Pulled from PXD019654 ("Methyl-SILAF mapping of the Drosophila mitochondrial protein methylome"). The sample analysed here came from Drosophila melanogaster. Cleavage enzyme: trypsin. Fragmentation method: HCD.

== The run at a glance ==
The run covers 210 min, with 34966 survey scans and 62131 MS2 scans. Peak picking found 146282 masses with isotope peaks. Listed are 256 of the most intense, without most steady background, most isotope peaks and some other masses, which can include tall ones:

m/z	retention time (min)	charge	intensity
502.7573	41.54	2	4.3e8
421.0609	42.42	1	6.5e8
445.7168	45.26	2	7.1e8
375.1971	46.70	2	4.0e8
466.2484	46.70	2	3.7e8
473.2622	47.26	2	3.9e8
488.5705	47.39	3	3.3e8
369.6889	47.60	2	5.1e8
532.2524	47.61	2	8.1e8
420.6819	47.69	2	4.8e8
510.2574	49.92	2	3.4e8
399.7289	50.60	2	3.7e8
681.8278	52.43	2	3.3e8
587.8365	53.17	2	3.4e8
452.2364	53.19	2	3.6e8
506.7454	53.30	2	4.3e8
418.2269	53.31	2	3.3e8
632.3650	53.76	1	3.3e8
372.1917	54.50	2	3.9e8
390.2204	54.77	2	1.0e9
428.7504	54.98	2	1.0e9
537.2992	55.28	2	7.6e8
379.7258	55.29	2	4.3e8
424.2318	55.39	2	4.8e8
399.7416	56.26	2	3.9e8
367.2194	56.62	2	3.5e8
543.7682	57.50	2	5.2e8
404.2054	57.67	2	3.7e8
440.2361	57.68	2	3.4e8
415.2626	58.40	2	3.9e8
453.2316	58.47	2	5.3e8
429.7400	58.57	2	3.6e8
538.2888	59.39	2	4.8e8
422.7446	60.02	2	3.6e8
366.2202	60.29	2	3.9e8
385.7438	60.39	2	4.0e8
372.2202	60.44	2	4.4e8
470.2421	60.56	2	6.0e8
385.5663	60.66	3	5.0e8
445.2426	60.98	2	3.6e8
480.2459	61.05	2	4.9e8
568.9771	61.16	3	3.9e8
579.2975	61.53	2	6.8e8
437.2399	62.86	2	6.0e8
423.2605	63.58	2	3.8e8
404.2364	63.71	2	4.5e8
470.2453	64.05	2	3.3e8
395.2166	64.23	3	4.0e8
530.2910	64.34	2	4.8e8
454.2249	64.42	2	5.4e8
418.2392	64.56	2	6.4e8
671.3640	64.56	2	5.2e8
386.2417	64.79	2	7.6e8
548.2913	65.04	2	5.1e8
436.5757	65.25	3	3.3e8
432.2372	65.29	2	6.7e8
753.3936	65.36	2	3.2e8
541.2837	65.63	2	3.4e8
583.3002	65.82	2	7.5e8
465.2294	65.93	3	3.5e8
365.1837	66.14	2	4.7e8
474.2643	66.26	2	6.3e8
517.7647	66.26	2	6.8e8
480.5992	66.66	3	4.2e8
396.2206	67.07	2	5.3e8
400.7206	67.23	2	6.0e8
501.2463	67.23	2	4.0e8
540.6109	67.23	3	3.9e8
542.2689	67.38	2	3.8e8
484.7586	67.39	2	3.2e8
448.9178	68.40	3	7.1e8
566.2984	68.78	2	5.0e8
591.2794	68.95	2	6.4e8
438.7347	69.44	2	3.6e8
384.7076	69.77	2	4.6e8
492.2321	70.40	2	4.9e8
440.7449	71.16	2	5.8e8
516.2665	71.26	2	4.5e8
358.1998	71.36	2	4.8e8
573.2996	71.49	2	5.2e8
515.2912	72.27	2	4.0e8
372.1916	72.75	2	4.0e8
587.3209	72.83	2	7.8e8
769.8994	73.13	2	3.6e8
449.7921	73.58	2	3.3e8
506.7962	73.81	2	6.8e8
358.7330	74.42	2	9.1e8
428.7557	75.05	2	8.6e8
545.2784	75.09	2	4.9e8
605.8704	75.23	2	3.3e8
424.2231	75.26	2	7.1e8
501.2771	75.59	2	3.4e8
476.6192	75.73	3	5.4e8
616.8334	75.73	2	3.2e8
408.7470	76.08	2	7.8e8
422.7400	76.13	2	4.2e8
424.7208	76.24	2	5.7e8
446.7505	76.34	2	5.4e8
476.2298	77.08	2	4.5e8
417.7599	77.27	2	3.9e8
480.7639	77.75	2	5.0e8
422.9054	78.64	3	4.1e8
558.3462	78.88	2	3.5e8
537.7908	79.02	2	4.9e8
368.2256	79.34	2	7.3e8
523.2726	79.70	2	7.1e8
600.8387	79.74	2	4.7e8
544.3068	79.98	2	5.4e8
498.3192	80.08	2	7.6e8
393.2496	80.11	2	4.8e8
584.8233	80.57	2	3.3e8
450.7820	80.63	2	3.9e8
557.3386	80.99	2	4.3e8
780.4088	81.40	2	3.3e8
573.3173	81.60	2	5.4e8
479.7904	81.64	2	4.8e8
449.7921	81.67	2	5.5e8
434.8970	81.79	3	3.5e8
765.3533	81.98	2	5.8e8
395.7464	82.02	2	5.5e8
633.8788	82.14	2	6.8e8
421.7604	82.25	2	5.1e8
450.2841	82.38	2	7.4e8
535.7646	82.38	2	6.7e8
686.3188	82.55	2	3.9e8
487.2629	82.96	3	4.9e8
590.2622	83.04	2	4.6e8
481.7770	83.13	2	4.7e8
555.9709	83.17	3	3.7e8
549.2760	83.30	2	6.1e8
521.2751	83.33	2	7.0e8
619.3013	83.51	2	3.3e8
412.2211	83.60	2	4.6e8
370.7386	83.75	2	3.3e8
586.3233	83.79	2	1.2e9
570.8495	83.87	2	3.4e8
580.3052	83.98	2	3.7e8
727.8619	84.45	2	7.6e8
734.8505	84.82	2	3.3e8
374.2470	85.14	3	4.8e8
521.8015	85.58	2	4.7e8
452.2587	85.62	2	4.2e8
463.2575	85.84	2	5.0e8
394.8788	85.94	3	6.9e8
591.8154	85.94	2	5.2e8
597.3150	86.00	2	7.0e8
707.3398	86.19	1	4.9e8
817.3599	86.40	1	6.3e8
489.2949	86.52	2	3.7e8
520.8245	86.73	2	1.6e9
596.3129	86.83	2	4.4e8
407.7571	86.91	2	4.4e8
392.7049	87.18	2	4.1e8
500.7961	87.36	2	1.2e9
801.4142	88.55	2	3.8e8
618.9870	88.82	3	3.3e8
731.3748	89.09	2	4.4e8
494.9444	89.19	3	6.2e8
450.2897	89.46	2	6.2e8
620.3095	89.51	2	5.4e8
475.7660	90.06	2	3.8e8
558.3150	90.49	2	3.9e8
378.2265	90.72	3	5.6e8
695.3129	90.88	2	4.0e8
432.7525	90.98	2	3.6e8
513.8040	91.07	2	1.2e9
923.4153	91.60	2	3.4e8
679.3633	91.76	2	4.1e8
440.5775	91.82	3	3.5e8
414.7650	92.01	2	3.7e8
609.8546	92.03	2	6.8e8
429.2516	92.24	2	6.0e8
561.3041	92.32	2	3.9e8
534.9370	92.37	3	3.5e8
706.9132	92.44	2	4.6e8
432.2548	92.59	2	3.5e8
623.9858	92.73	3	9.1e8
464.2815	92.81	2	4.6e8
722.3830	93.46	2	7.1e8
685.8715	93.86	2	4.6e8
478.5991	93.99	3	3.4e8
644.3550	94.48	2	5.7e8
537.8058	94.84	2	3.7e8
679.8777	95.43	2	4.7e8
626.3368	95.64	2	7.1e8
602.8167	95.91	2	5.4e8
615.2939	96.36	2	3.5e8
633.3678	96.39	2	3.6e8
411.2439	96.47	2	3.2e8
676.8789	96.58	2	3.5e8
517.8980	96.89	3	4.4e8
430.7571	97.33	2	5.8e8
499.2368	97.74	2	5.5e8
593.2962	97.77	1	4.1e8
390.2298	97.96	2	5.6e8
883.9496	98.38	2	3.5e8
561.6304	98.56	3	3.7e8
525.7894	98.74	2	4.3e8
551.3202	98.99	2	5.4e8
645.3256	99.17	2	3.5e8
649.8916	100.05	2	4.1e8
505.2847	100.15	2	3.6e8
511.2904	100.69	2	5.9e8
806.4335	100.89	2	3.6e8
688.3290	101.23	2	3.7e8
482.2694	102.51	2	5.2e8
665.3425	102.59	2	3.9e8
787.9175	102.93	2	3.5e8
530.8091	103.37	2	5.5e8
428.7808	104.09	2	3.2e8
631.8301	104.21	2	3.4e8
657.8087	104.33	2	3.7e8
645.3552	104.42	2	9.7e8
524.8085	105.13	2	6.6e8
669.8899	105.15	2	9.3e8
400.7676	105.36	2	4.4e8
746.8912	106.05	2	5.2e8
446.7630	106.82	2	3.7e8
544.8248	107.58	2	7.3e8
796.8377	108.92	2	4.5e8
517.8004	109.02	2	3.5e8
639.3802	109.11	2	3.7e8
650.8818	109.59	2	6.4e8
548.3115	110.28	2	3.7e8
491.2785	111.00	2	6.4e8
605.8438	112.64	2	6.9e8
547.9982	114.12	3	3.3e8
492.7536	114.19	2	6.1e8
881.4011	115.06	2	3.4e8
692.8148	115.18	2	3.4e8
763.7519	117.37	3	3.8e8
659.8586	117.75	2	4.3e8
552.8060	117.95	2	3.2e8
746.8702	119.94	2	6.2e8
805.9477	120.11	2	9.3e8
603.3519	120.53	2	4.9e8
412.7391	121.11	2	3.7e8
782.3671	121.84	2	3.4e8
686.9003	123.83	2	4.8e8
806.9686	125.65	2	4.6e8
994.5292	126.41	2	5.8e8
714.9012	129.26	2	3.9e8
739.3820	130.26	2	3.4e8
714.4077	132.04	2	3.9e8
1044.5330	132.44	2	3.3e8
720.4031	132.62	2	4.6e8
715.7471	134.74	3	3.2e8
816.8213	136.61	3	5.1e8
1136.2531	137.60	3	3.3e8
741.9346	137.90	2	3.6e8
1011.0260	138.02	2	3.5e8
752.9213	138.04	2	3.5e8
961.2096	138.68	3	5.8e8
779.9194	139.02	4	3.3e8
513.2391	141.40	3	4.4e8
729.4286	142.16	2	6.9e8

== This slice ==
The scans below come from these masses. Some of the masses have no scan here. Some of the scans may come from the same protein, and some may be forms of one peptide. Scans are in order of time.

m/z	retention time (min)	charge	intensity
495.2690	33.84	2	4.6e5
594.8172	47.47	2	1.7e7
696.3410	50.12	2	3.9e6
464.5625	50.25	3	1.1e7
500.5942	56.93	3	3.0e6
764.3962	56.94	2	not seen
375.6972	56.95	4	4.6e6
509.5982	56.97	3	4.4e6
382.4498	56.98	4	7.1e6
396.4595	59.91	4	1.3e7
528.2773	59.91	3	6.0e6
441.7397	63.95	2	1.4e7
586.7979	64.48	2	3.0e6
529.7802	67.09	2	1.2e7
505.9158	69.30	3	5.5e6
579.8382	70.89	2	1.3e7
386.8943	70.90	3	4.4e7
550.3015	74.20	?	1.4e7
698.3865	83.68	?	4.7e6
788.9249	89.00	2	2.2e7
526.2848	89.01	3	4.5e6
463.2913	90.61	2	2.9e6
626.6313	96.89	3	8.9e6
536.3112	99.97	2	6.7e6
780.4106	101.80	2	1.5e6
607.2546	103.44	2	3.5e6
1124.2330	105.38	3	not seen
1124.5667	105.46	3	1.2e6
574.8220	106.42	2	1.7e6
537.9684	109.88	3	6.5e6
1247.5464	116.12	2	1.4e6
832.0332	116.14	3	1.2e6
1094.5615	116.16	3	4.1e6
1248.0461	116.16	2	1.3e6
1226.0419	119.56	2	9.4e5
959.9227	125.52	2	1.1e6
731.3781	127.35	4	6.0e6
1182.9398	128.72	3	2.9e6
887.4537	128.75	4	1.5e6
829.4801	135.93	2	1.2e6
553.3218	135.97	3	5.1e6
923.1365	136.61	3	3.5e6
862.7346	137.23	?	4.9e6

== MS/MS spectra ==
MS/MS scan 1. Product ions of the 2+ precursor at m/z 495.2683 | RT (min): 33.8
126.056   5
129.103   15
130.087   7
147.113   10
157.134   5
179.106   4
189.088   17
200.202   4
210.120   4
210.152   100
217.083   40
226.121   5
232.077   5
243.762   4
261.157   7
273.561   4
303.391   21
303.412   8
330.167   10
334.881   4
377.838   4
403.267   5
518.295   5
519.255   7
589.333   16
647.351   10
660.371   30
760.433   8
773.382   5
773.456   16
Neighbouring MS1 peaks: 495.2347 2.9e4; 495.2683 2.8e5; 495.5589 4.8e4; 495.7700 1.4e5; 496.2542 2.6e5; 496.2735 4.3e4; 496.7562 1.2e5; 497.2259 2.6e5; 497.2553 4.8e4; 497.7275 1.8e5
Matched peaks:
y1+ +K 147.113
y3+ +KQ 403.267
y4+ +D 518.295
y5+ +A 589.333
y6+ +A 660.371
y7+ +L 773.456
b2+ +SE 217.083
b3+ +L 330.167
y1-H2O+ 129.103
y1-NH3+ 130.087
a2+ 189.088
Best hit: SELAADKQK
Confidence: 99%
From: Distal membrane arm assembly component 2 (Dmac2, Q9VPC1)

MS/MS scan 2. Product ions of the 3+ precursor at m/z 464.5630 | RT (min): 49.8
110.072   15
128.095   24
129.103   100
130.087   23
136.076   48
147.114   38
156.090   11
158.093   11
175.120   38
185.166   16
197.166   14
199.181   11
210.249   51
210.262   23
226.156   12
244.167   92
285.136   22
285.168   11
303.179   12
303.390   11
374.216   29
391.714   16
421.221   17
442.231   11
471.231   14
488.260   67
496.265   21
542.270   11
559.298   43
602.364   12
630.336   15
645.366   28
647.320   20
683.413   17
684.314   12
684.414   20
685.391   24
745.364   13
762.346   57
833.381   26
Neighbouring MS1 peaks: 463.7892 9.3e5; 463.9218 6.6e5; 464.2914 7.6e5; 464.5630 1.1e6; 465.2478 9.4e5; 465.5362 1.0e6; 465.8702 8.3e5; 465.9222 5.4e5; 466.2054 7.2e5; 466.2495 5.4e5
Matched peaks:
y1+ +R 175.120
y2+ +Q 303.179
y3+ +A 374.216
y4+ +N 488.260
y5+ +A 559.298
y6+ +A 630.336
y7+ +D 745.364
b3+ +YRT 421.221
b5+ +PE 647.320
b6+ +D 762.346
b7+ +A 833.381
y1-NH3+ 158.093
y2-H2O+ 285.168
y4-NH3+ 471.231
y5-NH3+ 542.270
imm. Y 136.076
Best hit: YRTPEDAANAQR
Confidence: 99%
From: LD41821p (TwdlL, Q9VBD9)

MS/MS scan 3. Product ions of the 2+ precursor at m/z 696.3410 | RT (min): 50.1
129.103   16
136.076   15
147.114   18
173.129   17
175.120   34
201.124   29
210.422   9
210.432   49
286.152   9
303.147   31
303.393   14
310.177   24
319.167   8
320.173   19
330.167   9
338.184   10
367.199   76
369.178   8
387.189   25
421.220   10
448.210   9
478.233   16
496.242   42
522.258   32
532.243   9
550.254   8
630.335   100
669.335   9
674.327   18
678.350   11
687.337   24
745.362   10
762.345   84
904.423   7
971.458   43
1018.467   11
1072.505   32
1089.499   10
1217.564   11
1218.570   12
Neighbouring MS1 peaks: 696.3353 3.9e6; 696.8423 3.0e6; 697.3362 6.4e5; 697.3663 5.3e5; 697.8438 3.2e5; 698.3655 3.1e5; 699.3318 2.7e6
Same neutral mass as scan 2, in a different charge state and at about the same time. The peaks in common include scan 2's b3+, b6+, y1+, y6+ and y7+.
Matched peaks:
y1+ +R 175.120
y6+ 630.335
y7+ +D 745.362
y9+ +PE 971.458
y10+ +T 1072.505
b2+ +YR 320.173
b3+ +T 421.220
b6+ +PED 762.345
b8+ +AA 904.423
b9+ +N 1018.467
b10+ +A 1089.499
b11+ +Q 1217.564
y2-NH3+ 286.152
b2-NH3+ 303.147
parent-H2O++ 687.337
imm. Y 136.076
b11+ 13C 1218.570
Best hit: YRTPEDAANAQR
Confidence: 99%
From: LD41821p (TwdlL, Q9VBD9)

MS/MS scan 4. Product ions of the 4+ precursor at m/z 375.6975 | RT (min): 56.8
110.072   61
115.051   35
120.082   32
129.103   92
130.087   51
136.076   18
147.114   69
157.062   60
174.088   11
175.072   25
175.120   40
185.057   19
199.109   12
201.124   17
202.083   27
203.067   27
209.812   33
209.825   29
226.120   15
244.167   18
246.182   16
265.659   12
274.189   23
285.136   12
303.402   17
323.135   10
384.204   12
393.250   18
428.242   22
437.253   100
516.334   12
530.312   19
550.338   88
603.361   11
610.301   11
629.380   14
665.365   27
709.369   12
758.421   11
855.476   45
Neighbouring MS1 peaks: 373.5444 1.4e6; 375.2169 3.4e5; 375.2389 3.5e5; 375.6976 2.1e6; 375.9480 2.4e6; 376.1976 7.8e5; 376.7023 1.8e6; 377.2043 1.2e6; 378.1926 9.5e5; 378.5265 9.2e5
Matched peaks:
y1+ +K 147.114
y2+ +V 246.182
y3+ +F 393.250
y4+ +H 530.312
y4++ 265.659
y5+ +V 629.380
y6+ +E 758.421
y7+ +P 855.476
y7++ 428.242
b2+ +SN 202.083
y1-H2O+ 129.103
y1-NH3+ 130.087
b2-NH3+ 185.057
a2+ 174.088
int. VHF 384.204
int. PEVHF 610.301
int. PEVHFV 709.369
imm. H 110.072
imm. F 120.082
Best hit: SNSNNKPEVHFVK
Confidence: 99%
From: a variant or close relative of LD41821p (TwdlL, Q9VBD9)

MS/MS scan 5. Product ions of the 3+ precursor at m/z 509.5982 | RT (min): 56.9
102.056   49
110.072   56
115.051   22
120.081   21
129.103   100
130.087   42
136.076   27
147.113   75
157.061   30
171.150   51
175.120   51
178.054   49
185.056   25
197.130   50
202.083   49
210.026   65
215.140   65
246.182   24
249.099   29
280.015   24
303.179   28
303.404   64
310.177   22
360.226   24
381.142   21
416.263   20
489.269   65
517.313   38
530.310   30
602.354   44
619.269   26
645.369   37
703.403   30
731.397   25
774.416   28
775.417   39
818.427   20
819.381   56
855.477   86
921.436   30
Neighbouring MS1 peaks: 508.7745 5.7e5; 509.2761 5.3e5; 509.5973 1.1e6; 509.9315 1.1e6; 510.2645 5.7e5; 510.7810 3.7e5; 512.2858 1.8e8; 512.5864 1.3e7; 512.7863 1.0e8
Matched peaks:
y1+ +K 147.113
y2+ +V 246.182
y3++ +F 197.130
y4+ +H 530.310
y7+ +PEV 855.477
b2+ +SN 202.083
y1-H2O+ 129.103
y1-NH3+ 130.087
b2-NH3+ 185.056
imm. E 102.056
imm. H 110.072
imm. F 120.081
Best hit: SNNNNKPEVHFVK
Confidence: 99%
From: a variant or close relative of LD41821p (TwdlL, Q9VBD9)

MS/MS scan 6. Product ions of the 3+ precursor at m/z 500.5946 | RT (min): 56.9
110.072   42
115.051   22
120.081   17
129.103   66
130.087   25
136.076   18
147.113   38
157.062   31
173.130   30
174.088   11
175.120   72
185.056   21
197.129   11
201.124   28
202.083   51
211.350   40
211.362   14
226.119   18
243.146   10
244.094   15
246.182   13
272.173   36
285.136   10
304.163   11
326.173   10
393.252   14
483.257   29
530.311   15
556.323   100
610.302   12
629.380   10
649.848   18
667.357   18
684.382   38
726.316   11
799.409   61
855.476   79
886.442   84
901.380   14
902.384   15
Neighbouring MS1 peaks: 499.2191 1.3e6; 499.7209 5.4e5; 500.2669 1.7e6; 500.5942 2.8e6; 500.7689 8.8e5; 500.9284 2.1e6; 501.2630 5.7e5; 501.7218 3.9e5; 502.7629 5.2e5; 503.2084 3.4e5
Same neutral mass as scan 4, at another charge and at about the same time. Shared peaks include scan 4's b2+, y1+, y2+, y3+, y4+, y5+ and y7+.
Matched peaks:
y1+ +K 147.113
y2+ +V 246.182
y3+ +F 393.252
y3++ 197.129
y4+ +H 530.311
y5+ +V 629.380
y7+ +PE 855.476
y11++ 649.848
b2+ +SN 202.083
y1-H2O+ 129.103
y1-NH3+ 130.087
b2-NH3+ 185.056
a2+ 174.088
int. PEV 326.173
int. PEVHF 610.302
imm. H 110.072
imm. F 120.081
Best hit: SNSNNKPEVHFVK
Confidence: 99%
From: a variant or close relative of LD41821p (TwdlL, Q9VBD9)

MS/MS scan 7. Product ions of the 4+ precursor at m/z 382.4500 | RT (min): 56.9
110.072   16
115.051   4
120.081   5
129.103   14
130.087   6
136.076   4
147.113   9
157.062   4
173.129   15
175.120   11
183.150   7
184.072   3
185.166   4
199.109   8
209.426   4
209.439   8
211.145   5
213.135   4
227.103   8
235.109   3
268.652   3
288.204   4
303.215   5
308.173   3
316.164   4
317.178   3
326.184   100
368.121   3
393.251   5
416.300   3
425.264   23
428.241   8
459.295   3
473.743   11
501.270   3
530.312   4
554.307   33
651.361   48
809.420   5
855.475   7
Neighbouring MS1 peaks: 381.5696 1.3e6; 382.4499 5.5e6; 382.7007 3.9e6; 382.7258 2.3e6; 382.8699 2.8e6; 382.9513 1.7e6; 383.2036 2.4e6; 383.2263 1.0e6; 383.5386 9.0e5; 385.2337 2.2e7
Same neutral mass as scan 5, at another charge and at about the same time. The peaks in common include that scan's y1+, y4+ and y7+.
Matched peaks:
y1+ +K 147.113
y3+ +FV 393.251
y4+ +H 530.312
y7+ +PEV 855.475
y7++ 428.241
y1-H2O+ 129.103
y1-NH3+ 130.087
b2-H2O+ 184.072
imm. H 110.072
imm. F 120.081
Best hit: SNNNNKPEVHFVK
Confidence: 90%
From: a variant or close relative of LD41821p (TwdlL, Q9VBD9)

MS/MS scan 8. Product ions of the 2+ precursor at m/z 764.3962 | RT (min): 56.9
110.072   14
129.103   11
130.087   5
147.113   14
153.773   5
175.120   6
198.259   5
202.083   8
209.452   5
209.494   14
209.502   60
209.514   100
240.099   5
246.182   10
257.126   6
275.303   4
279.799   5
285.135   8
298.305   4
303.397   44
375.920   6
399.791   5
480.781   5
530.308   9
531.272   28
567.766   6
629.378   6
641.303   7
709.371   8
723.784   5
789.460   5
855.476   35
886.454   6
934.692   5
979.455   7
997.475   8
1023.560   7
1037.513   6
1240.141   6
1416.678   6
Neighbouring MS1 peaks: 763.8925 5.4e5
Matched peaks:
y1+ +K 147.113
y2+ +V 246.182
y4+ +HF 530.308
y5+ +V 629.378
y7+ +PE 855.476
b2+ +SN 202.083
b9+ 997.475
b10++ +H 567.766
b11++ +F 641.303
y1-H2O+ 129.103
y1-NH3+ 130.087
b9-H2O+ 979.455
int. PEVHFV 709.371
imm. H 110.072
Best hit: SNNNNKPEVHFVK selected as M+1
Confidence: 99%
From: a variant or close relative of LD41821p (TwdlL, Q9VBD9)

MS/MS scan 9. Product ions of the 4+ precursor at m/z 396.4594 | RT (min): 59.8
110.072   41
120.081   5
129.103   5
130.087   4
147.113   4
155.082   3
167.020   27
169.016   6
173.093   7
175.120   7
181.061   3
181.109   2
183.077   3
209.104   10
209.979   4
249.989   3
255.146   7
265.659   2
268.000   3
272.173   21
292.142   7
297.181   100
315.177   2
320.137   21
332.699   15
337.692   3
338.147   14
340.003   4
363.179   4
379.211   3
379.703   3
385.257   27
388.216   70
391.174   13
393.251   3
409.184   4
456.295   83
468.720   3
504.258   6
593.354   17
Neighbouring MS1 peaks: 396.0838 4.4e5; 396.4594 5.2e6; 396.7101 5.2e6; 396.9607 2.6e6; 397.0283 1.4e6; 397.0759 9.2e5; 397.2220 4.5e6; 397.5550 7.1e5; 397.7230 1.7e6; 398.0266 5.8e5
Matched peaks:
y1+ +K 147.113
y3+ +FV 393.251
y4++ +H 265.659
y1-H2O+ 129.103
y1-NH3+ 130.087
b8-H2O++ 468.720
imm. H 110.072
imm. F 120.081
Best hit: QNSNQRPEVHFVK
Confidence: 90%
From: a variant or close relative of LD41821p (TwdlL, Q9VBD9)

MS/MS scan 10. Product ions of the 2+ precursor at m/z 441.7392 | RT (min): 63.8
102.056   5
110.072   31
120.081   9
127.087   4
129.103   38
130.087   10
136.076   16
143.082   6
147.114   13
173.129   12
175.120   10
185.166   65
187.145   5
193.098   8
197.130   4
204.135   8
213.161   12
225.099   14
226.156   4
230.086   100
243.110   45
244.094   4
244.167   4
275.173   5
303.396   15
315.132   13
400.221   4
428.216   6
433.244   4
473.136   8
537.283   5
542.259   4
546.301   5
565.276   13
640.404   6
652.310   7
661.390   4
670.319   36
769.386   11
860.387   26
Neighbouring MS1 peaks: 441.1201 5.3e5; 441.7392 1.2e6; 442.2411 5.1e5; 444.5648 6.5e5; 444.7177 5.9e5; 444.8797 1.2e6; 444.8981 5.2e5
Matched peaks:
y2+ +HS 243.110
y5+ +DAI 542.259
y7+ +GA 670.319
y8+ +V 769.386
b2+ +IV 213.161
y2-H2O+ 225.099
y7-H2O+ 652.310
a2+ 185.166
int. GAD 244.094
int. GADA 315.132
imm. H 110.072
Best hit: IVGADAIHS
Confidence: 99%
From: Distal membrane arm assembly component 2 (Dmac2, Q9VPC1)

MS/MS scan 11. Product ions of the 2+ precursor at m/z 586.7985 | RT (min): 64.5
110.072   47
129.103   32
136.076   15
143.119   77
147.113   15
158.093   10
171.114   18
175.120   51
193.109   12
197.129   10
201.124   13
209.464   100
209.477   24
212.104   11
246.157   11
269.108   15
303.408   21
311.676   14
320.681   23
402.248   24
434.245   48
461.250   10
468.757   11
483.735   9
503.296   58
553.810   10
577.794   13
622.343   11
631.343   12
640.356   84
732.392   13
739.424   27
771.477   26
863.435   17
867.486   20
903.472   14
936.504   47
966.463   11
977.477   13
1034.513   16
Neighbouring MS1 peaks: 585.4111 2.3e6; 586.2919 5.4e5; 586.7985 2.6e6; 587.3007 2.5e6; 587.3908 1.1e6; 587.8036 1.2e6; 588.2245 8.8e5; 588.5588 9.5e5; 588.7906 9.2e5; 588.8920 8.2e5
Matched peaks:
y1+ +R 175.120
y7+ 903.472
y8+ +M 1034.513
b2+ +HM 269.108
y1-NH3+ 158.093
imm. H 110.072
Best hit: HMQQFVPER selected as M+1
Confidence: 35%
From: Distal membrane arm assembly component 2 (Dmac2, Q9VPC1), if the peptide is right

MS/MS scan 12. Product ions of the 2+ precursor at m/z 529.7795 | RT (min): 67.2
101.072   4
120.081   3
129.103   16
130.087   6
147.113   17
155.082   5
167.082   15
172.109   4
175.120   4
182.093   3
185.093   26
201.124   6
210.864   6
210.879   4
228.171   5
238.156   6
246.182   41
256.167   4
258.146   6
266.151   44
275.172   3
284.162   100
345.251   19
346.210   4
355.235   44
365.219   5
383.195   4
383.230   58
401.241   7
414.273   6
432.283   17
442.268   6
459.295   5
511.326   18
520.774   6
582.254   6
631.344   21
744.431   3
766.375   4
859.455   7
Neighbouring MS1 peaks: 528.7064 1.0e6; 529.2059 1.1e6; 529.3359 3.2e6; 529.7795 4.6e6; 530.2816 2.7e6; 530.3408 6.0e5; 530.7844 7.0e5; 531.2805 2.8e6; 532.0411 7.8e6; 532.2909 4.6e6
Matched peaks:
y1+ +K 147.113
y2+ +Q 275.172
y3+ +A 346.210
y4+ +L 459.295
y6+ +GD 631.344
y7+ +I 744.431
y8+ +D 859.455
y1-H2O+ 129.103
y1-NH3+ 130.087
y2-NH3+ 258.146
y4-NH3+ 442.268
b2-H2O+ 182.093
b6-H2O+ 582.254
b8-H2O+ 766.375
a1+ 101.072
a2+ 172.109
parent-H2O++ 520.774
Best hit: QADIGDLAQK
Confidence: 99%
From: LD41821p (TwdlL, Q9VBD9)

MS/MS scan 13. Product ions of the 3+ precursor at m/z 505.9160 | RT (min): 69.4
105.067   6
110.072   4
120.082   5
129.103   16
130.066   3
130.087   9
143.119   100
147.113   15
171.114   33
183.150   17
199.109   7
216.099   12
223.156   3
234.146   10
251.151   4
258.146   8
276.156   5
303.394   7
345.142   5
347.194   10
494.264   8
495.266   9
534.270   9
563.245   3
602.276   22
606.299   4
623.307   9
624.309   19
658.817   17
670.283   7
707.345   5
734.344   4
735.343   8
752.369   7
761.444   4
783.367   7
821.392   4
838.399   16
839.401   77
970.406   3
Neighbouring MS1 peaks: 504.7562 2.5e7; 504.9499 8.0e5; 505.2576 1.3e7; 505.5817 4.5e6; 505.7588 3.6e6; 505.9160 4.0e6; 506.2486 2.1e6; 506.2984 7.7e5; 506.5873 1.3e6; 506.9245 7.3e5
Matched peaks:
y1+ +K 147.113
y2+ +S 234.146
y4+ +WN 534.270
y10++ 602.276
y11++ +I 658.817
y12++ +P 707.345
b2+ +TP 199.109
y1-H2O+ 129.103
y1-NH3+ 130.087
a2+ 171.114
Best hit: TPIGDRPEDWNSK selected as M+1
Confidence: 99%
From: Distal membrane arm assembly component 2 (Dmac2, Q9VPC1)

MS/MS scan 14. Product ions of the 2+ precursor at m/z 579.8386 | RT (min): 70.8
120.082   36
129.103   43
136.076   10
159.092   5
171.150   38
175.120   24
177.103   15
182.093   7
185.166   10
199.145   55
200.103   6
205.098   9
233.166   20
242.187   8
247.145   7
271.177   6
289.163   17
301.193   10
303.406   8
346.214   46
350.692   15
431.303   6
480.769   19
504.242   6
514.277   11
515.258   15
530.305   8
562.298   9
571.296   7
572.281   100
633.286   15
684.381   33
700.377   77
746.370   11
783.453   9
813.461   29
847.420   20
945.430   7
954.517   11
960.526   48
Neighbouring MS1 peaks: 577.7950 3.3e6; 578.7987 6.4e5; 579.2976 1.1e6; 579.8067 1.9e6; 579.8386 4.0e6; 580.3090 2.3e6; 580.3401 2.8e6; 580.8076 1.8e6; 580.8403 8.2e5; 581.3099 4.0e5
Matched peaks:
y1+ +R 175.120
y2+ +N 289.163
y4+ +PE 515.258
y5+ +G 572.281
y6+ +K 700.377
y6++ 350.692
y7+ +I 813.461
y8+ +F 960.526
y8++ 480.769
y9++ +V 530.305
b2+ +VV 199.145
b3+ +F 346.214
a2+ 171.150
int. IK 242.187
int. VF 247.145
imm. F 120.082
Best hit: VVFIKGPENR
Confidence: 99%
From: LD41821p (TwdlL, Q9VBD9)

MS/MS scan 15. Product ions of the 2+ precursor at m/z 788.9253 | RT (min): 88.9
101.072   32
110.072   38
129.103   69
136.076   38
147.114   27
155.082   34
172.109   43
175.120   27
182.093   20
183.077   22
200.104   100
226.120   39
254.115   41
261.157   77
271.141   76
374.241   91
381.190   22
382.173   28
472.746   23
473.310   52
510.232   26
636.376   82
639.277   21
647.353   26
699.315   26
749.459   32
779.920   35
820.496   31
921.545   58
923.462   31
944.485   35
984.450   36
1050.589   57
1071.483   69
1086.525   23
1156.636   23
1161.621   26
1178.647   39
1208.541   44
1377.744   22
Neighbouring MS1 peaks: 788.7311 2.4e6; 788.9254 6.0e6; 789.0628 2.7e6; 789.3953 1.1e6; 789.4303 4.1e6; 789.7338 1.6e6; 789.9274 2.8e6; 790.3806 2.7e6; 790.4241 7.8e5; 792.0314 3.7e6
Matched peaks:
y1+ +K 147.114
y2+ +N 261.157
y3+ +L 374.241
y4+ +V 473.310
y5+ +Y 636.376
y6+ +I 749.459
y7+ +A 820.496
y8+ +T 921.545
y9+ +E 1050.589
y10+ +Q 1178.647
y12+ +AQ 1377.744
b2+ +QA 200.104
b3+ +A 271.141
y1-H2O+ 129.103
y10-NH3+ 1161.621
b2-H2O+ 182.093
b2-NH3+ 183.077
b3-NH3+ 254.115
b4-H2O+ 381.190
b4-NH3+ 382.173
b5-NH3+ 510.232
b6-NH3+ 639.277
b9-H2O+ 923.462
b10-H2O+ 1086.525
a1+ 101.072
a2+ 172.109
parent-H2O++ 779.920
imm. Y 136.076
Best hit: QAAQQETAIYVLNK
Confidence: 99%
From: LD41821p (TwdlL, Q9VBD9)

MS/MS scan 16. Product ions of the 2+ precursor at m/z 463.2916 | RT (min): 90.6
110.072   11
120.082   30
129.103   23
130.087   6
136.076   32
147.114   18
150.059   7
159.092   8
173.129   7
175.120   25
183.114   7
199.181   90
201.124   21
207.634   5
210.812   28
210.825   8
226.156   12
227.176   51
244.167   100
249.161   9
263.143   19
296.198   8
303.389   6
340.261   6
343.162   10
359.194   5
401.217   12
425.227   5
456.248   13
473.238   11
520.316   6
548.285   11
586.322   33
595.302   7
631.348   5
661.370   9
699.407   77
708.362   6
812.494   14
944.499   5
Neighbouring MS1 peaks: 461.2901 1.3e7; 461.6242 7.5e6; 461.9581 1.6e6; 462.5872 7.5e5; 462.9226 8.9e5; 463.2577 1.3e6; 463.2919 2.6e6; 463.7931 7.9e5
Matched peaks:
y1+ +K 147.114
y2+ +P 244.167
y3+ +D 359.194
y4+ +N 473.238
y5+ +L 586.322
y6+ +I 699.407
y7+ +L 812.494
b2+ +LL 227.176
b3+ +I 340.261
y1-H2O+ 129.103
y1-NH3+ 130.087
y2-H2O+ 226.156
a2+ 199.181
int. LND 343.162
int. ILND 456.248
Best hit: LLILNDPK
Confidence: 99%
From: Distal membrane arm assembly component 2 (Dmac2, Q9VPC1)

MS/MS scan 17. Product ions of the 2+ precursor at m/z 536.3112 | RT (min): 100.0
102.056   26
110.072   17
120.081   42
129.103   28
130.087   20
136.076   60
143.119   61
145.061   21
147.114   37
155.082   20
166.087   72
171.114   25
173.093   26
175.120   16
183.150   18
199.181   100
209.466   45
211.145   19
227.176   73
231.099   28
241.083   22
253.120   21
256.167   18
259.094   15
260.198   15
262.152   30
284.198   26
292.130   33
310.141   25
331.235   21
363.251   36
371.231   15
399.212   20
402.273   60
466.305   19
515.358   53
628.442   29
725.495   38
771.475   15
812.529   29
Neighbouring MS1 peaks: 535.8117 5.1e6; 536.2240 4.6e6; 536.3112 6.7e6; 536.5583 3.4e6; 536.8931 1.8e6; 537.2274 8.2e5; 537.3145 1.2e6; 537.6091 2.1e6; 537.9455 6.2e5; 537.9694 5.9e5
Matched peaks:
y1+ +K 147.114
y2+ +I 260.198
y3+ +A 331.235
y4+ +A 402.273
y5+ +I 515.358
y6+ +L 628.442
y7+ +P 725.495
y7++ 363.251
y8+ +S 812.529
b2+ +EE 259.094
y1-H2O+ 129.103
y1-NH3+ 130.087
b2-H2O+ 241.083
a1+ 102.056
a2+ 231.099
int. IAA 256.167
int. PLIAA 466.305
Best hit: EESPLIAAIK selected as M+1
Confidence: 90%
Other contenders: GLEDAALALAK 5%
More than one peptide fits the precursor and some of the fragments.

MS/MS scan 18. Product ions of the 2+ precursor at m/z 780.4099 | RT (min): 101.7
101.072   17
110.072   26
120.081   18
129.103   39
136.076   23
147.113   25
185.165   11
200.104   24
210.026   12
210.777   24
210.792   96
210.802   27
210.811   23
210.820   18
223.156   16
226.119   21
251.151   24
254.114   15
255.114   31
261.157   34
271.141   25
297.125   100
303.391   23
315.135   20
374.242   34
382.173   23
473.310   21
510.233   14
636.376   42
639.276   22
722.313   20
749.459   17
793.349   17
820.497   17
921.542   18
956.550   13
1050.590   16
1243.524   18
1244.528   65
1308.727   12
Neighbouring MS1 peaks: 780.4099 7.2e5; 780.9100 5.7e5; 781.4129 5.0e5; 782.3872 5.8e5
Compared with scan 15, the neutral mass is about 17.03 Da lighter. Recurring here: scan 15's y2+, y3+, y4+, y5+, y6+, y7+, y8+ and y9+. Moved by the same mass: scan 15's b3+ to 254.114.
Matched peaks:
y1+ +K 147.113
y2+ +N 261.157
y3+ +L 374.242
y4+ +V 473.310
y5+ +Y 636.376
y6+ +I 749.459
y7+ +A 820.497
y8+ +T 921.542
y9+ +E 1050.590
b3+ +[-17.0265]-QAA 254.114
b4+ +Q 382.173
b5+ +Q 510.233
b6+ +E 639.276
y1-H2O+ 129.103
b7-H2O+ 722.313
b8-H2O+ 793.349
a3+ 226.119
int. AAQ 271.141
imm. Q 101.072
imm. Y 136.076
Best hit: [-17.0265]-QAAQQETAIYVLNK
Confidence: 99%
From: LD41821p (TwdlL, Q9VBD9)

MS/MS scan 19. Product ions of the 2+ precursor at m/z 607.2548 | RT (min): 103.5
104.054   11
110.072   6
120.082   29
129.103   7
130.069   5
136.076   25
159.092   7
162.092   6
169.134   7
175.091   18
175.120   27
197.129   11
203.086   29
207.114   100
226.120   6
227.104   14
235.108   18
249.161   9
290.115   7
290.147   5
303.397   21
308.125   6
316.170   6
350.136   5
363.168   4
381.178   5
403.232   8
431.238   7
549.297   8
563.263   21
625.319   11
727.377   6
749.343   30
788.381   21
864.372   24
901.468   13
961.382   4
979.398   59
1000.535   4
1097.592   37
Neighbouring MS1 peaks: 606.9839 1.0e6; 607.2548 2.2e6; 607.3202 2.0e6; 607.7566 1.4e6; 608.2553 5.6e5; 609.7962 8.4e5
Matched peaks:
y1+ +R 175.120
y2+ +D 290.147
y3+ +L 403.232
y4+ +C[+57.0215] 563.263
y5+ +W 749.343
y6+ +D 864.372
y7+ +D 979.398
b2+ +SF 235.108
b3+ +D 350.136
y7-H2O+ 961.382
a2+ 207.114
imm. F 120.082
imm. W 159.092
Best hit: SFDDWC[+57.0215]LDR
Confidence: 99%
From: Distal membrane arm assembly component 2 (Dmac2, Q9VPC1)

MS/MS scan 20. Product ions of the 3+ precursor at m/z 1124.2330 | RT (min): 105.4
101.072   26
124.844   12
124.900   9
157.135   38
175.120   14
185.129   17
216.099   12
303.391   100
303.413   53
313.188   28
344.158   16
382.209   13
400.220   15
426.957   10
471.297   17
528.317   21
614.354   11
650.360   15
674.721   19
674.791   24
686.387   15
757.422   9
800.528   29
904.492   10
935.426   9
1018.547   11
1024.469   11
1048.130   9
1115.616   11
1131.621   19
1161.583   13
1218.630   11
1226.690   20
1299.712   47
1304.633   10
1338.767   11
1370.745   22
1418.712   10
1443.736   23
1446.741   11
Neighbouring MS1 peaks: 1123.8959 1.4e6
Matched peaks:
y4+ 471.297
y5+ +G 528.317
y7+ +SA 686.387
y8+ +A 757.422
y9+ +F 904.492
y11+ +LN 1131.621
y13+ +PA 1299.712
y13++ 650.360
y14+ +A 1370.745
y25++ 1161.583
b2+ +AI 185.129
b3+ +Q 313.188
b4+ +S 400.220
b4-H2O+ 382.209
a2+ 157.135
int. SAG 216.099
int. QSQ 344.158
imm. Q 101.072
Best hit: AIQSQYDQLGGSSQAHNGGVAPALNFASAGPVQK selected as M+2
Confidence: 80%
From: LD41821p (TwdlL, Q9VBD9), if the peptide is right

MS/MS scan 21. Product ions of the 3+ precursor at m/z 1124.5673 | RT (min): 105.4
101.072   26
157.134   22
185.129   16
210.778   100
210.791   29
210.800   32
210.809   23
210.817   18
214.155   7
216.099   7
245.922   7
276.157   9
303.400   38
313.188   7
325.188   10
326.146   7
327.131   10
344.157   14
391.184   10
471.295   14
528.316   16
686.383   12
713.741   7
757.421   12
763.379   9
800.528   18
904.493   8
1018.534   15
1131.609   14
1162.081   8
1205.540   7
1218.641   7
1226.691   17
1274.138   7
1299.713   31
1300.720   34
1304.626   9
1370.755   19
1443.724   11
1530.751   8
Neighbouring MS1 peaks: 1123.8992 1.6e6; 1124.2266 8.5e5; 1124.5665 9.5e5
Matched peaks:
y4+ 471.295
y5+ +G 528.316
y7+ +SA 686.383
y8+ +A 757.421
y9+ +F 904.493
y10+ +N 1018.534
y11+ +L 1131.609
y13+ +PA 1299.713
y14+ +A 1370.755
y25++ 1162.081
b2+ +AI 185.129
b3+ +Q 313.188
y27-NH3++ 1274.138
a2+ 157.134
int. SAG 216.099
int. PVQ 325.188
int. QSQ-H2O 326.146
int. QSQ 344.157
imm. Q 101.072
y13+ 13C 1300.720
Best hit: AIQSQYDQLGGSSQAHN[+0.9840]GGVAPALNFASAGPVQK selected as M+2
Confidence: 75%
Other contenders: AIQSQYDQLGGSSQAHNGGVAPALNFASAGPVQK selected as M+3 10%
Either deamidation, or the instrument picked a heavier isotope.
From: LD41821p (TwdlL, Q9VBD9)

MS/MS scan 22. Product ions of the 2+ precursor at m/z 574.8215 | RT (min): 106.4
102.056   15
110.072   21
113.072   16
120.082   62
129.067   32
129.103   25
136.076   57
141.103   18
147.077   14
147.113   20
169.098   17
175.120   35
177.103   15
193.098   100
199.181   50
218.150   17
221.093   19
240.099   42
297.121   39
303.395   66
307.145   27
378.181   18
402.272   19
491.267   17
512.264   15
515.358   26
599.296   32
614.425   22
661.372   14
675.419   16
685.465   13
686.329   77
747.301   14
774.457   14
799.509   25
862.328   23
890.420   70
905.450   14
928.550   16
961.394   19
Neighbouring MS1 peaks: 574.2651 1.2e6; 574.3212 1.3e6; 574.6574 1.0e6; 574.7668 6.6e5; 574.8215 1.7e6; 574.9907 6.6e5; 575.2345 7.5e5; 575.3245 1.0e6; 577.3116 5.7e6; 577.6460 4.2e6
Matched peaks:
y1+ +K 147.113
y2+ +A 218.150
y4+ +AL 402.272
y5+ +L 515.358
y6+ +V 614.425
y7+ +A 685.465
y8+ +N 799.509
y9+ +E 928.550
b2+ +GY 221.093
y1-H2O+ 129.103
a2+ 193.098
imm. E 102.056
imm. Y 136.076
Best hit: GYENAVLALAK
Confidence: 99%
From: a variant or close relative of LD41821p (TwdlL, Q9VBD9)

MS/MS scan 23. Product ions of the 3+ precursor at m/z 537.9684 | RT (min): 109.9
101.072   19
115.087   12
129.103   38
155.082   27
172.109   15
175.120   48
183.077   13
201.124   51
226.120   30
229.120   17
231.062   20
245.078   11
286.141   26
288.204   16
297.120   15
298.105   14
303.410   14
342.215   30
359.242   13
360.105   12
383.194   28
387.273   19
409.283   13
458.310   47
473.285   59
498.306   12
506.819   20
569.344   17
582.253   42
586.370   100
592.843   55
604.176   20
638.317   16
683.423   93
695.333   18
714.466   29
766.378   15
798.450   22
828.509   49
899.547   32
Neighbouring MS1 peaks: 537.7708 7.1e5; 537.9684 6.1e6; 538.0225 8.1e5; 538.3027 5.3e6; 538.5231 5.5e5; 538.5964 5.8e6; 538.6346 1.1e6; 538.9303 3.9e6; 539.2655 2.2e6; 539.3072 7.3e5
Matched peaks:
y1+ +R 175.120
y2+ +I 288.204
y3+ +A 359.242
y4+ +N 473.285
y5+ +L 586.370
y6+ +K 714.466
y7+ +N 828.509
y8+ +A 899.547
y9++ +L 506.819
y11++ +GD 592.843
y3-NH3+ 342.215
y5-NH3+ 569.344
y9-NH3++ 498.306
b2-NH3+ 183.077
b3-H2O+ 297.120
b3-NH3+ 298.105
b6-H2O+ 582.253
b7-H2O+ 695.333
b8-H2O+ 766.378
a1+ 101.072
a2+ 172.109
int. DI-CO 201.124
int. DI 229.120
int. DIG 286.141
Best hit: QADIGDLANKLNAIR
Confidence: 99%
From: a variant or close relative of LD41821p (TwdlL, Q9VBD9)

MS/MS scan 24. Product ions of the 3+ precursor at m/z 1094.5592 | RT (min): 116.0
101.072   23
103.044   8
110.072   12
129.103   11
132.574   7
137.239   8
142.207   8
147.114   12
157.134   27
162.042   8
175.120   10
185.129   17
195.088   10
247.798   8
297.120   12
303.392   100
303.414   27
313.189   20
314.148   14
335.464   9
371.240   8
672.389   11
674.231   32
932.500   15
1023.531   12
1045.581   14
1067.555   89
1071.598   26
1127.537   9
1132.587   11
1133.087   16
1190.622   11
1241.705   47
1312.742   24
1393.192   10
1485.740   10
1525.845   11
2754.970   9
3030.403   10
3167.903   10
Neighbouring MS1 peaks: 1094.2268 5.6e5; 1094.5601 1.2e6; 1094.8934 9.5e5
Matched peaks:
y1+ +R 175.120
y3+ +PV 371.240
y9+ 932.500
y10+ +L 1045.581
y12+ +PV 1241.705
y13+ +A 1312.742
y16+ +GGV 1525.845
y24++ 1132.587
b2+ +AI 185.129
b3+ +Q 313.189
y21-NH3++ 1023.531
a2+ 157.134
int. QGQ 314.148
imm. Q 101.072
imm. H 110.072
y24++ 13C 1133.087
Best hit: AIQGQYDQLGGSSQAHNGGVAPVLNFASAAPVR selected as M+1
Confidence: 70%
Other contenders: AIQGQYDQLGGSSQAHN[+0.9840]GGVAPVLNFASAAPVR 15%
Either deamidation, or the instrument picked a heavier isotope.
From: a variant or close relative of LD41821p (TwdlL, Q9VBD9)

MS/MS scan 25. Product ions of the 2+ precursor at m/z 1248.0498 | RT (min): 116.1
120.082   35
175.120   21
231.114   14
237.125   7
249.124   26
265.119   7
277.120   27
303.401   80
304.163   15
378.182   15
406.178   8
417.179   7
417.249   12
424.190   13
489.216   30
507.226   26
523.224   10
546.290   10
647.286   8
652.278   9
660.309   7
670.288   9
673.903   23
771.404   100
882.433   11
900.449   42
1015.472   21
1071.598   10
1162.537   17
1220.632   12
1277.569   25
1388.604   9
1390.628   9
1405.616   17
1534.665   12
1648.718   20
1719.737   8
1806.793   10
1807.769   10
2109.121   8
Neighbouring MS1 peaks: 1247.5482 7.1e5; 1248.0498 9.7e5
Matched peaks:
y1+ +R 175.120
y2+ +E 304.163
y3+ +L 417.249
y4+ +E 546.290
y6+ +PQ 771.404
y7+ +E 900.449
y8+ +D 1015.472
y9+ +F 1162.537
y10+ +D 1277.569
y11+ +Q 1405.616
y12+ +E 1534.665
y13+ +N 1648.718
y14+ +A 1719.737
y15+ +S 1806.793
b2+ +EF 277.120
b3+ +F 424.190
y7-H2O+ 882.433
y11-NH3+ 1388.604
b3-H2O+ 406.178
b4-H2O+ 507.226
b5-H2O+ 670.288
a2+ 249.124
int. TY-CO 237.125
int. TY 265.119
imm. F 120.082
Best hit: EFFTYSANEQDFDEPQELER selected as M+1
Confidence: 99%
From: LD41821p (TwdlL, Q9VBD9)

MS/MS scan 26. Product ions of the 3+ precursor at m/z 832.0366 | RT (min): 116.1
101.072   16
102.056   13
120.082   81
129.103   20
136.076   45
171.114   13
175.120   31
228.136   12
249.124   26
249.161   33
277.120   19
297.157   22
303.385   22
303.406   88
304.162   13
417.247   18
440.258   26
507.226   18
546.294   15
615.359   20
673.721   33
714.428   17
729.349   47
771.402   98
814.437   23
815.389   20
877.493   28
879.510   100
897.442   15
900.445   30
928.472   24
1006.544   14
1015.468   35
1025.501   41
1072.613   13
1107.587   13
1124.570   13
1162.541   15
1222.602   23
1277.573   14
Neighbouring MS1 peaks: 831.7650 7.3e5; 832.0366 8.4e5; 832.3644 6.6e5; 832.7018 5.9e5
Matched peaks:
y1+ +R 175.120
y2+ +E 304.162
y3+ +L 417.247
y4+ +E 546.294
y6+ +PQ 771.402
y7+ +E 900.445
y8+ +D 1015.468
y9+ +F 1162.541
y10+ +D 1277.573
b2+ +EF 277.120
b4-H2O+ 507.226
a1+ 102.056
a2+ 249.124
imm. Q 101.072
imm. F 120.082
imm. Y 136.076
Best hit: EFFTYSANEQDFDEPQELER
Confidence: 90%
From: LD41821p (TwdlL, Q9VBD9)
Likely also present: KETSTNPGIITQDTEYVNNVLR (3+, m/z 831.43): y5+ 615.359, y6+ 714.428, b8+ 815.389, y7+ 877.493, b9+ 928.472, y9+ 1107.587

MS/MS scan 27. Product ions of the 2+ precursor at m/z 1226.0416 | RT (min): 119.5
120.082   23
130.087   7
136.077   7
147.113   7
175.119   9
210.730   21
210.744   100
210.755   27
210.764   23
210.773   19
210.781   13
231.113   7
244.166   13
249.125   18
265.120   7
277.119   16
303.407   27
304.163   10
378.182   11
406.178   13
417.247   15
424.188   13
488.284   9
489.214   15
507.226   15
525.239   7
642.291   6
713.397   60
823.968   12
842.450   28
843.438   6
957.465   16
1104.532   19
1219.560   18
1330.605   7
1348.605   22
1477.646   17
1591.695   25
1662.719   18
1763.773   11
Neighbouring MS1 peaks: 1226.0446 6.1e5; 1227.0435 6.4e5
Matched peaks:
y1+ +R 175.119
y2+ +E 304.163
y3+ +L 417.247
y4+ +A 488.284
y6+ +PQ 713.397
y8+ +DE 957.465
y9+ +F 1104.532
y10+ +D 1219.560
y11+ +E 1348.605
y12+ +E 1477.646
y13+ +N 1591.695
y14+ +A 1662.719
y15+ +T 1763.773
b2+ +EF 277.119
b3+ +F 424.188
b4+ +T 525.239
y11-H2O+ 1330.605
b3-H2O+ 406.178
b4-H2O+ 507.226
a2+ 249.125
int. TY 265.120
imm. F 120.082
imm. Y 136.077
Best hit: EFFTYTANEEDFDEPQALER
Confidence: 99%
From: a variant or close relative of LD41821p (TwdlL, Q9VBD9)

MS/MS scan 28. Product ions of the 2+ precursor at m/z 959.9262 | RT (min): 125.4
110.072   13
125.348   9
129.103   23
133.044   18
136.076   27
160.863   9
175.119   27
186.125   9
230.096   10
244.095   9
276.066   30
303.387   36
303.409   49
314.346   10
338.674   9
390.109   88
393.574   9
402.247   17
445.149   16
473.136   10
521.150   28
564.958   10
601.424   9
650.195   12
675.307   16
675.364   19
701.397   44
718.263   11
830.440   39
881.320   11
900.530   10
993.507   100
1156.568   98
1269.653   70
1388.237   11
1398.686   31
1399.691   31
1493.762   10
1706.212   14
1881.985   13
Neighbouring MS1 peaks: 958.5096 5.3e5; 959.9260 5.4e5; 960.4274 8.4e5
Matched peaks:
y1+ +R 175.119
y3+ +NL 402.247
y6+ +GLE 701.397
y7+ +E 830.440
y8+ +Y 993.507
y9+ +Y 1156.568
y10+ +L 1269.653
y11+ +E 1398.686
b2+ +C[+57.0215]D 276.066
b3+ +N 390.109
b4+ +M 521.150
b5+ +E 650.195
a1+ 133.044
int. EN 244.095
imm. Y 136.076
y11+ 13C 1399.691
Best hit: C[+57.0215]DNMELYYEGLENLR
Confidence: 99%
From: Distal membrane arm assembly component 2 (Dmac2, Q9VPC1)

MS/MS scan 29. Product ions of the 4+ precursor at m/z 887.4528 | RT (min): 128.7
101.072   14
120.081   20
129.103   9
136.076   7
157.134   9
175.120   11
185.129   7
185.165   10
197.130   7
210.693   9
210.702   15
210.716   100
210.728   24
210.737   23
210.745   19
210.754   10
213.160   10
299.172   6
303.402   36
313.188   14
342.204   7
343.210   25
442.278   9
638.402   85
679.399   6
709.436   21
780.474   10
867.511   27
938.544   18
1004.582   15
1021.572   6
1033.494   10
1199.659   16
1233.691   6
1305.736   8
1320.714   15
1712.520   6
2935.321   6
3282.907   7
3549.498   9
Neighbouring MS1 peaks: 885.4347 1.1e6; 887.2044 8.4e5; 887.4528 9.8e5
Matched peaks:
y1+ +R 175.120
y3+ +PA 343.210
y4+ +V 442.278
y6+ +PV 638.402
y7+ +A 709.436
y8+ +A 780.474
y9+ +S 867.511
y10+ +A 938.544
y12+ +NF 1199.659
b2+ +AI 185.129
b3+ +Q 313.188
b9+ 1033.494
a2+ 157.134
int. PV 197.130
int. NAI 299.172
imm. Q 101.072
imm. F 120.081
imm. Y 136.076
Best hit: AIQSQYDNLGGSSQSIN[+0.9840]GGVANAINFASAAPVVPAR selected as M+1
Confidence: 65%
Other contenders: AIQSQYDNLGGSSQSINGGVAN[+0.9840]AINFASAAPVVPAR selected as M+1 10%; AIQSQYDNLGGSSQSINGGVANAINFASAAPVVPAR selected as M+2 10%
Either deamidation, or the instrument picked a heavier isotope.
From: a variant or close relative of LD41821p (TwdlL, Q9VBD9)

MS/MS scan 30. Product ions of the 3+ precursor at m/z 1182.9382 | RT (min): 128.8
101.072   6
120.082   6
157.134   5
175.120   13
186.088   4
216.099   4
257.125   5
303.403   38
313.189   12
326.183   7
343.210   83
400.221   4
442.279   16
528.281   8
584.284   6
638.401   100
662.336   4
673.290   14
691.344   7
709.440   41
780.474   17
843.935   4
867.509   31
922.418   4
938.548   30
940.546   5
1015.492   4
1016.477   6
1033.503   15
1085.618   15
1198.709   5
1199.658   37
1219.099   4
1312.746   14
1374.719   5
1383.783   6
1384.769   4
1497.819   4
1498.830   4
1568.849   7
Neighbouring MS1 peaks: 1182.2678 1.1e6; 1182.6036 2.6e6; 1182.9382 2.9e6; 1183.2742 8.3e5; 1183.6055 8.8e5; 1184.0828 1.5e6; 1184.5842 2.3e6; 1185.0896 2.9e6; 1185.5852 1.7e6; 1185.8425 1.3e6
Matched peaks:
y1+ +R 175.120
y3+ +PA 343.210
y4+ +V 442.279
y6+ +PV 638.401
y7+ +A 709.440
y8+ +A 780.474
y9+ +S 867.509
y10+ +A 938.548
y11+ +F 1085.618
y12+ +N 1199.658
y13+ +I 1312.746
y14+ +A 1383.783
y15+ +N 1497.819
y16+ +A 1568.849
b3+ +AIQ 313.189
b4+ +S 400.221
b5+ +Q 528.281
b6+ +Y 691.344
b9+ +DNL 1033.503
y3-NH3+ 326.183
b9-H2O+ 1015.492
b9-NH3+ 1016.477
a2+ 157.134
int. AN 186.088
int. QS 216.099
int. ANA 257.125
imm. Q 101.072
imm. F 120.082
y15+ 13C 1498.830
Best hit: AIQSQYDNLGGSSQSINGGVANAINFASAAPVVPAR selected as M+2
Confidence: 75%
Other contenders: AIQSQYDNLGGSSQSIN[+0.9840]GGVANAINFASAAPVVPAR selected as M+1 20%
Either deamidation, or the instrument picked a heavier isotope.
From: a variant or close relative of LD41821p (TwdlL, Q9VBD9)

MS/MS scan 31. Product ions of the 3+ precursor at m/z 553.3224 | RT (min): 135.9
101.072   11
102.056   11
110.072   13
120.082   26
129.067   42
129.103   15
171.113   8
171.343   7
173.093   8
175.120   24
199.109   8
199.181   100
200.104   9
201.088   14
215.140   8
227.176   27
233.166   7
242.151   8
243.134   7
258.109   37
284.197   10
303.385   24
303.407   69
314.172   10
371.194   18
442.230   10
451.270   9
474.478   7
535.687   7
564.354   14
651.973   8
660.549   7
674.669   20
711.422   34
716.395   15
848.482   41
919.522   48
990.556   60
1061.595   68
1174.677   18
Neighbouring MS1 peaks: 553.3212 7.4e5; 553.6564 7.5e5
Matched peaks:
y1+ +R 175.120
y3+ +LY 451.270
y4+ +I 564.354
y5+ +F 711.422
y6+ +H 848.482
y7+ +A 919.522
y8+ +A 990.556
y9+ +A 1061.595
y10+ +L 1174.677
y13++ +GAE 716.395
b2+ +IL 227.176
b3+ +G 284.197
a2+ 199.181
int. GA-CO 101.072
int. GA 129.067
int. LG 171.113
int. AE-CO 173.093
int. AE 201.088
int. EL-CO 215.140
int. LGA 242.151
int. EL 243.134
int. GAE 258.109
int. AEL 314.172
int. LGAE 371.194
imm. E 102.056
imm. H 110.072
imm. F 120.082
Best hit: ILGAELAAAHFILYR
Confidence: 99%
From: Distal membrane arm assembly component 2 (Dmac2, Q9VPC1)

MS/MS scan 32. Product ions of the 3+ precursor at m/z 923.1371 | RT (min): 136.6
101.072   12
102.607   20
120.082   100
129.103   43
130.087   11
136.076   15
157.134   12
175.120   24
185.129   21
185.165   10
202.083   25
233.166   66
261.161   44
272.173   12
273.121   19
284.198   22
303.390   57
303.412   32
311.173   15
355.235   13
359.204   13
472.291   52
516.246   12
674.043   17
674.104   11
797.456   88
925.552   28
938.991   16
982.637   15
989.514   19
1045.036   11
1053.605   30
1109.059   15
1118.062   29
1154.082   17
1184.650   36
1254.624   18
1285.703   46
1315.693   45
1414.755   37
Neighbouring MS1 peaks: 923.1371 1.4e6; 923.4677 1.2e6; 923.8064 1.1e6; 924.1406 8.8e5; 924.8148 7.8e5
Matched peaks:
y1+ +R 175.120
y2+ +P 272.173
y3+ +S 359.204
y4+ +L 472.291
y7+ +PID 797.456
y8+ +K 925.552
y9+ +Q 1053.605
y10+ +M 1184.650
y11+ +M 1315.693
y12+ +V 1414.755
y16++ 938.991
y17++ +T 989.514
y19++ +EQ 1118.062
b2+ +LF 261.161
y18-NH3++ 1045.036
y19-H2O++ 1109.059
b5-NH3+ 516.246
a2+ 233.166
int. SN 202.083
int. SNA 273.121
imm. Q 101.072
imm. F 120.082
Best hit: LFSNAEQTSDFIVMMQKPIDLSPR
Confidence: 99%
From: Distal membrane arm assembly component 2 (Dmac2, Q9VPC1)

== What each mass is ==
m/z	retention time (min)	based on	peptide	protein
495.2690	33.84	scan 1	SELAADKQK	Dmac2
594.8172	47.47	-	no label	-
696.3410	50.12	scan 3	YRTPEDAANAQR	TwdlL
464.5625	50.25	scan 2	YRTPEDAANAQR	TwdlL
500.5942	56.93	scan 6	SNSNNKPEVHFVK	a variant or close relative of TwdlL
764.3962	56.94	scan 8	SNNNNKPEVHFVK selected as M+1	a variant or close relative of TwdlL
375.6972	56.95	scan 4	SNSNNKPEVHFVK	a variant or close relative of TwdlL
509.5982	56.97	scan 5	SNNNNKPEVHFVK	a variant or close relative of TwdlL
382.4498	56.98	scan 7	SNNNNKPEVHFVK	a variant or close relative of TwdlL
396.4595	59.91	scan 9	QNSNQRPEVHFVK	a variant or close relative of TwdlL
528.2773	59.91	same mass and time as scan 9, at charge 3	QNSNQRPEVHFVK	a variant or close relative of TwdlL
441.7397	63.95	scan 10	IVGADAIHS	Dmac2
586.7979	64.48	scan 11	HMQQFVPER selected as M+1 (only a guess)	Dmac2, if the peptide is right
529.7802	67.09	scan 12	QADIGDLAQK	TwdlL
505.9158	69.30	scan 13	TPIGDRPEDWNSK selected as M+1	Dmac2
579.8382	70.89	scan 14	VVFIKGPENR	TwdlL
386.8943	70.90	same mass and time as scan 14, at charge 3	VVFIKGPENR	TwdlL
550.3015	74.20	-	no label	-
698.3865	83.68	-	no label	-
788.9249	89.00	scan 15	QAAQQETAIYVLNK	TwdlL
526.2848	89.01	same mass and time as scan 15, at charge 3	QAAQQETAIYVLNK	TwdlL
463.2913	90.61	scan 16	LLILNDPK	Dmac2
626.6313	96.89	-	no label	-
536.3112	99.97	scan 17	EESPLIAAIK selected as M+1	-
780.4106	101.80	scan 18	[-17.0265]-QAAQQETAIYVLNK	TwdlL
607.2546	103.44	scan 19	SFDDWC[+57.0215]LDR	Dmac2
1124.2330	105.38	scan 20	AIQSQYDQLGGSSQAHNGGVAPALNFASAGPVQK selected as M+2 (uncertain)	TwdlL, if the peptide is right
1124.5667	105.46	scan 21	AIQSQYDQLGGSSQAHN[+0.9840]GGVAPALNFASAGPVQK selected as M+2 (uncertain)	TwdlL
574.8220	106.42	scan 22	GYENAVLALAK	a variant or close relative of TwdlL
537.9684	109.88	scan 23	QADIGDLANKLNAIR	a variant or close relative of TwdlL
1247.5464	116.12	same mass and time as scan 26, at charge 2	EFFTYSANEQDFDEPQELER	TwdlL
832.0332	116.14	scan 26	EFFTYSANEQDFDEPQELER	TwdlL
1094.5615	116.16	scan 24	AIQGQYDQLGGSSQAHNGGVAPVLNFASAAPVR selected as M+1 (uncertain)	a variant or close relative of TwdlL
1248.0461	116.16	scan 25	EFFTYSANEQDFDEPQELER selected as M+1	TwdlL
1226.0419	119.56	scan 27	EFFTYTANEEDFDEPQALER	a variant or close relative of TwdlL
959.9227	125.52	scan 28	C[+57.0215]DNMELYYEGLENLR	Dmac2
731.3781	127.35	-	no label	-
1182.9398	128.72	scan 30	AIQSQYDNLGGSSQSINGGVANAINFASAAPVVPAR selected as M+2 (uncertain)	a variant or close relative of TwdlL
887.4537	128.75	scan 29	AIQSQYDNLGGSSQSIN[+0.9840]GGVANAINFASAAPVVPAR selected as M+1 (uncertain)	a variant or close relative of TwdlL
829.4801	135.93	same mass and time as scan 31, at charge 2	ILGAELAAAHFILYR	Dmac2
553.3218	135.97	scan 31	ILGAELAAAHFILYR	Dmac2
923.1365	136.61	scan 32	LFSNAEQTSDFIVMMQKPIDLSPR	Dmac2
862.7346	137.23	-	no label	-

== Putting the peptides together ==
- Scans 1, 10, 13, 16, 19, 28, 31 and 32: 8 peptides of Distal membrane arm assembly component 2 (Dmac2, Q9VPC1). These scans cover residues 46-54, 59-71, 74-97, 124-138, 176-190, 205-213, 248-255 and 276-284 of its 284 residues. Scan 11 may belong here too.
- Scans 2, 3, 4, 5, 6, 7, 8, 9, 12, 14, 15, 18, 21, 22, 23, 24, 25, 26, 27, 29 and 30: 14 peptides of LD41821p (TwdlL, Q9VBD9) or of its close relatives. Scan 20 may belong here too.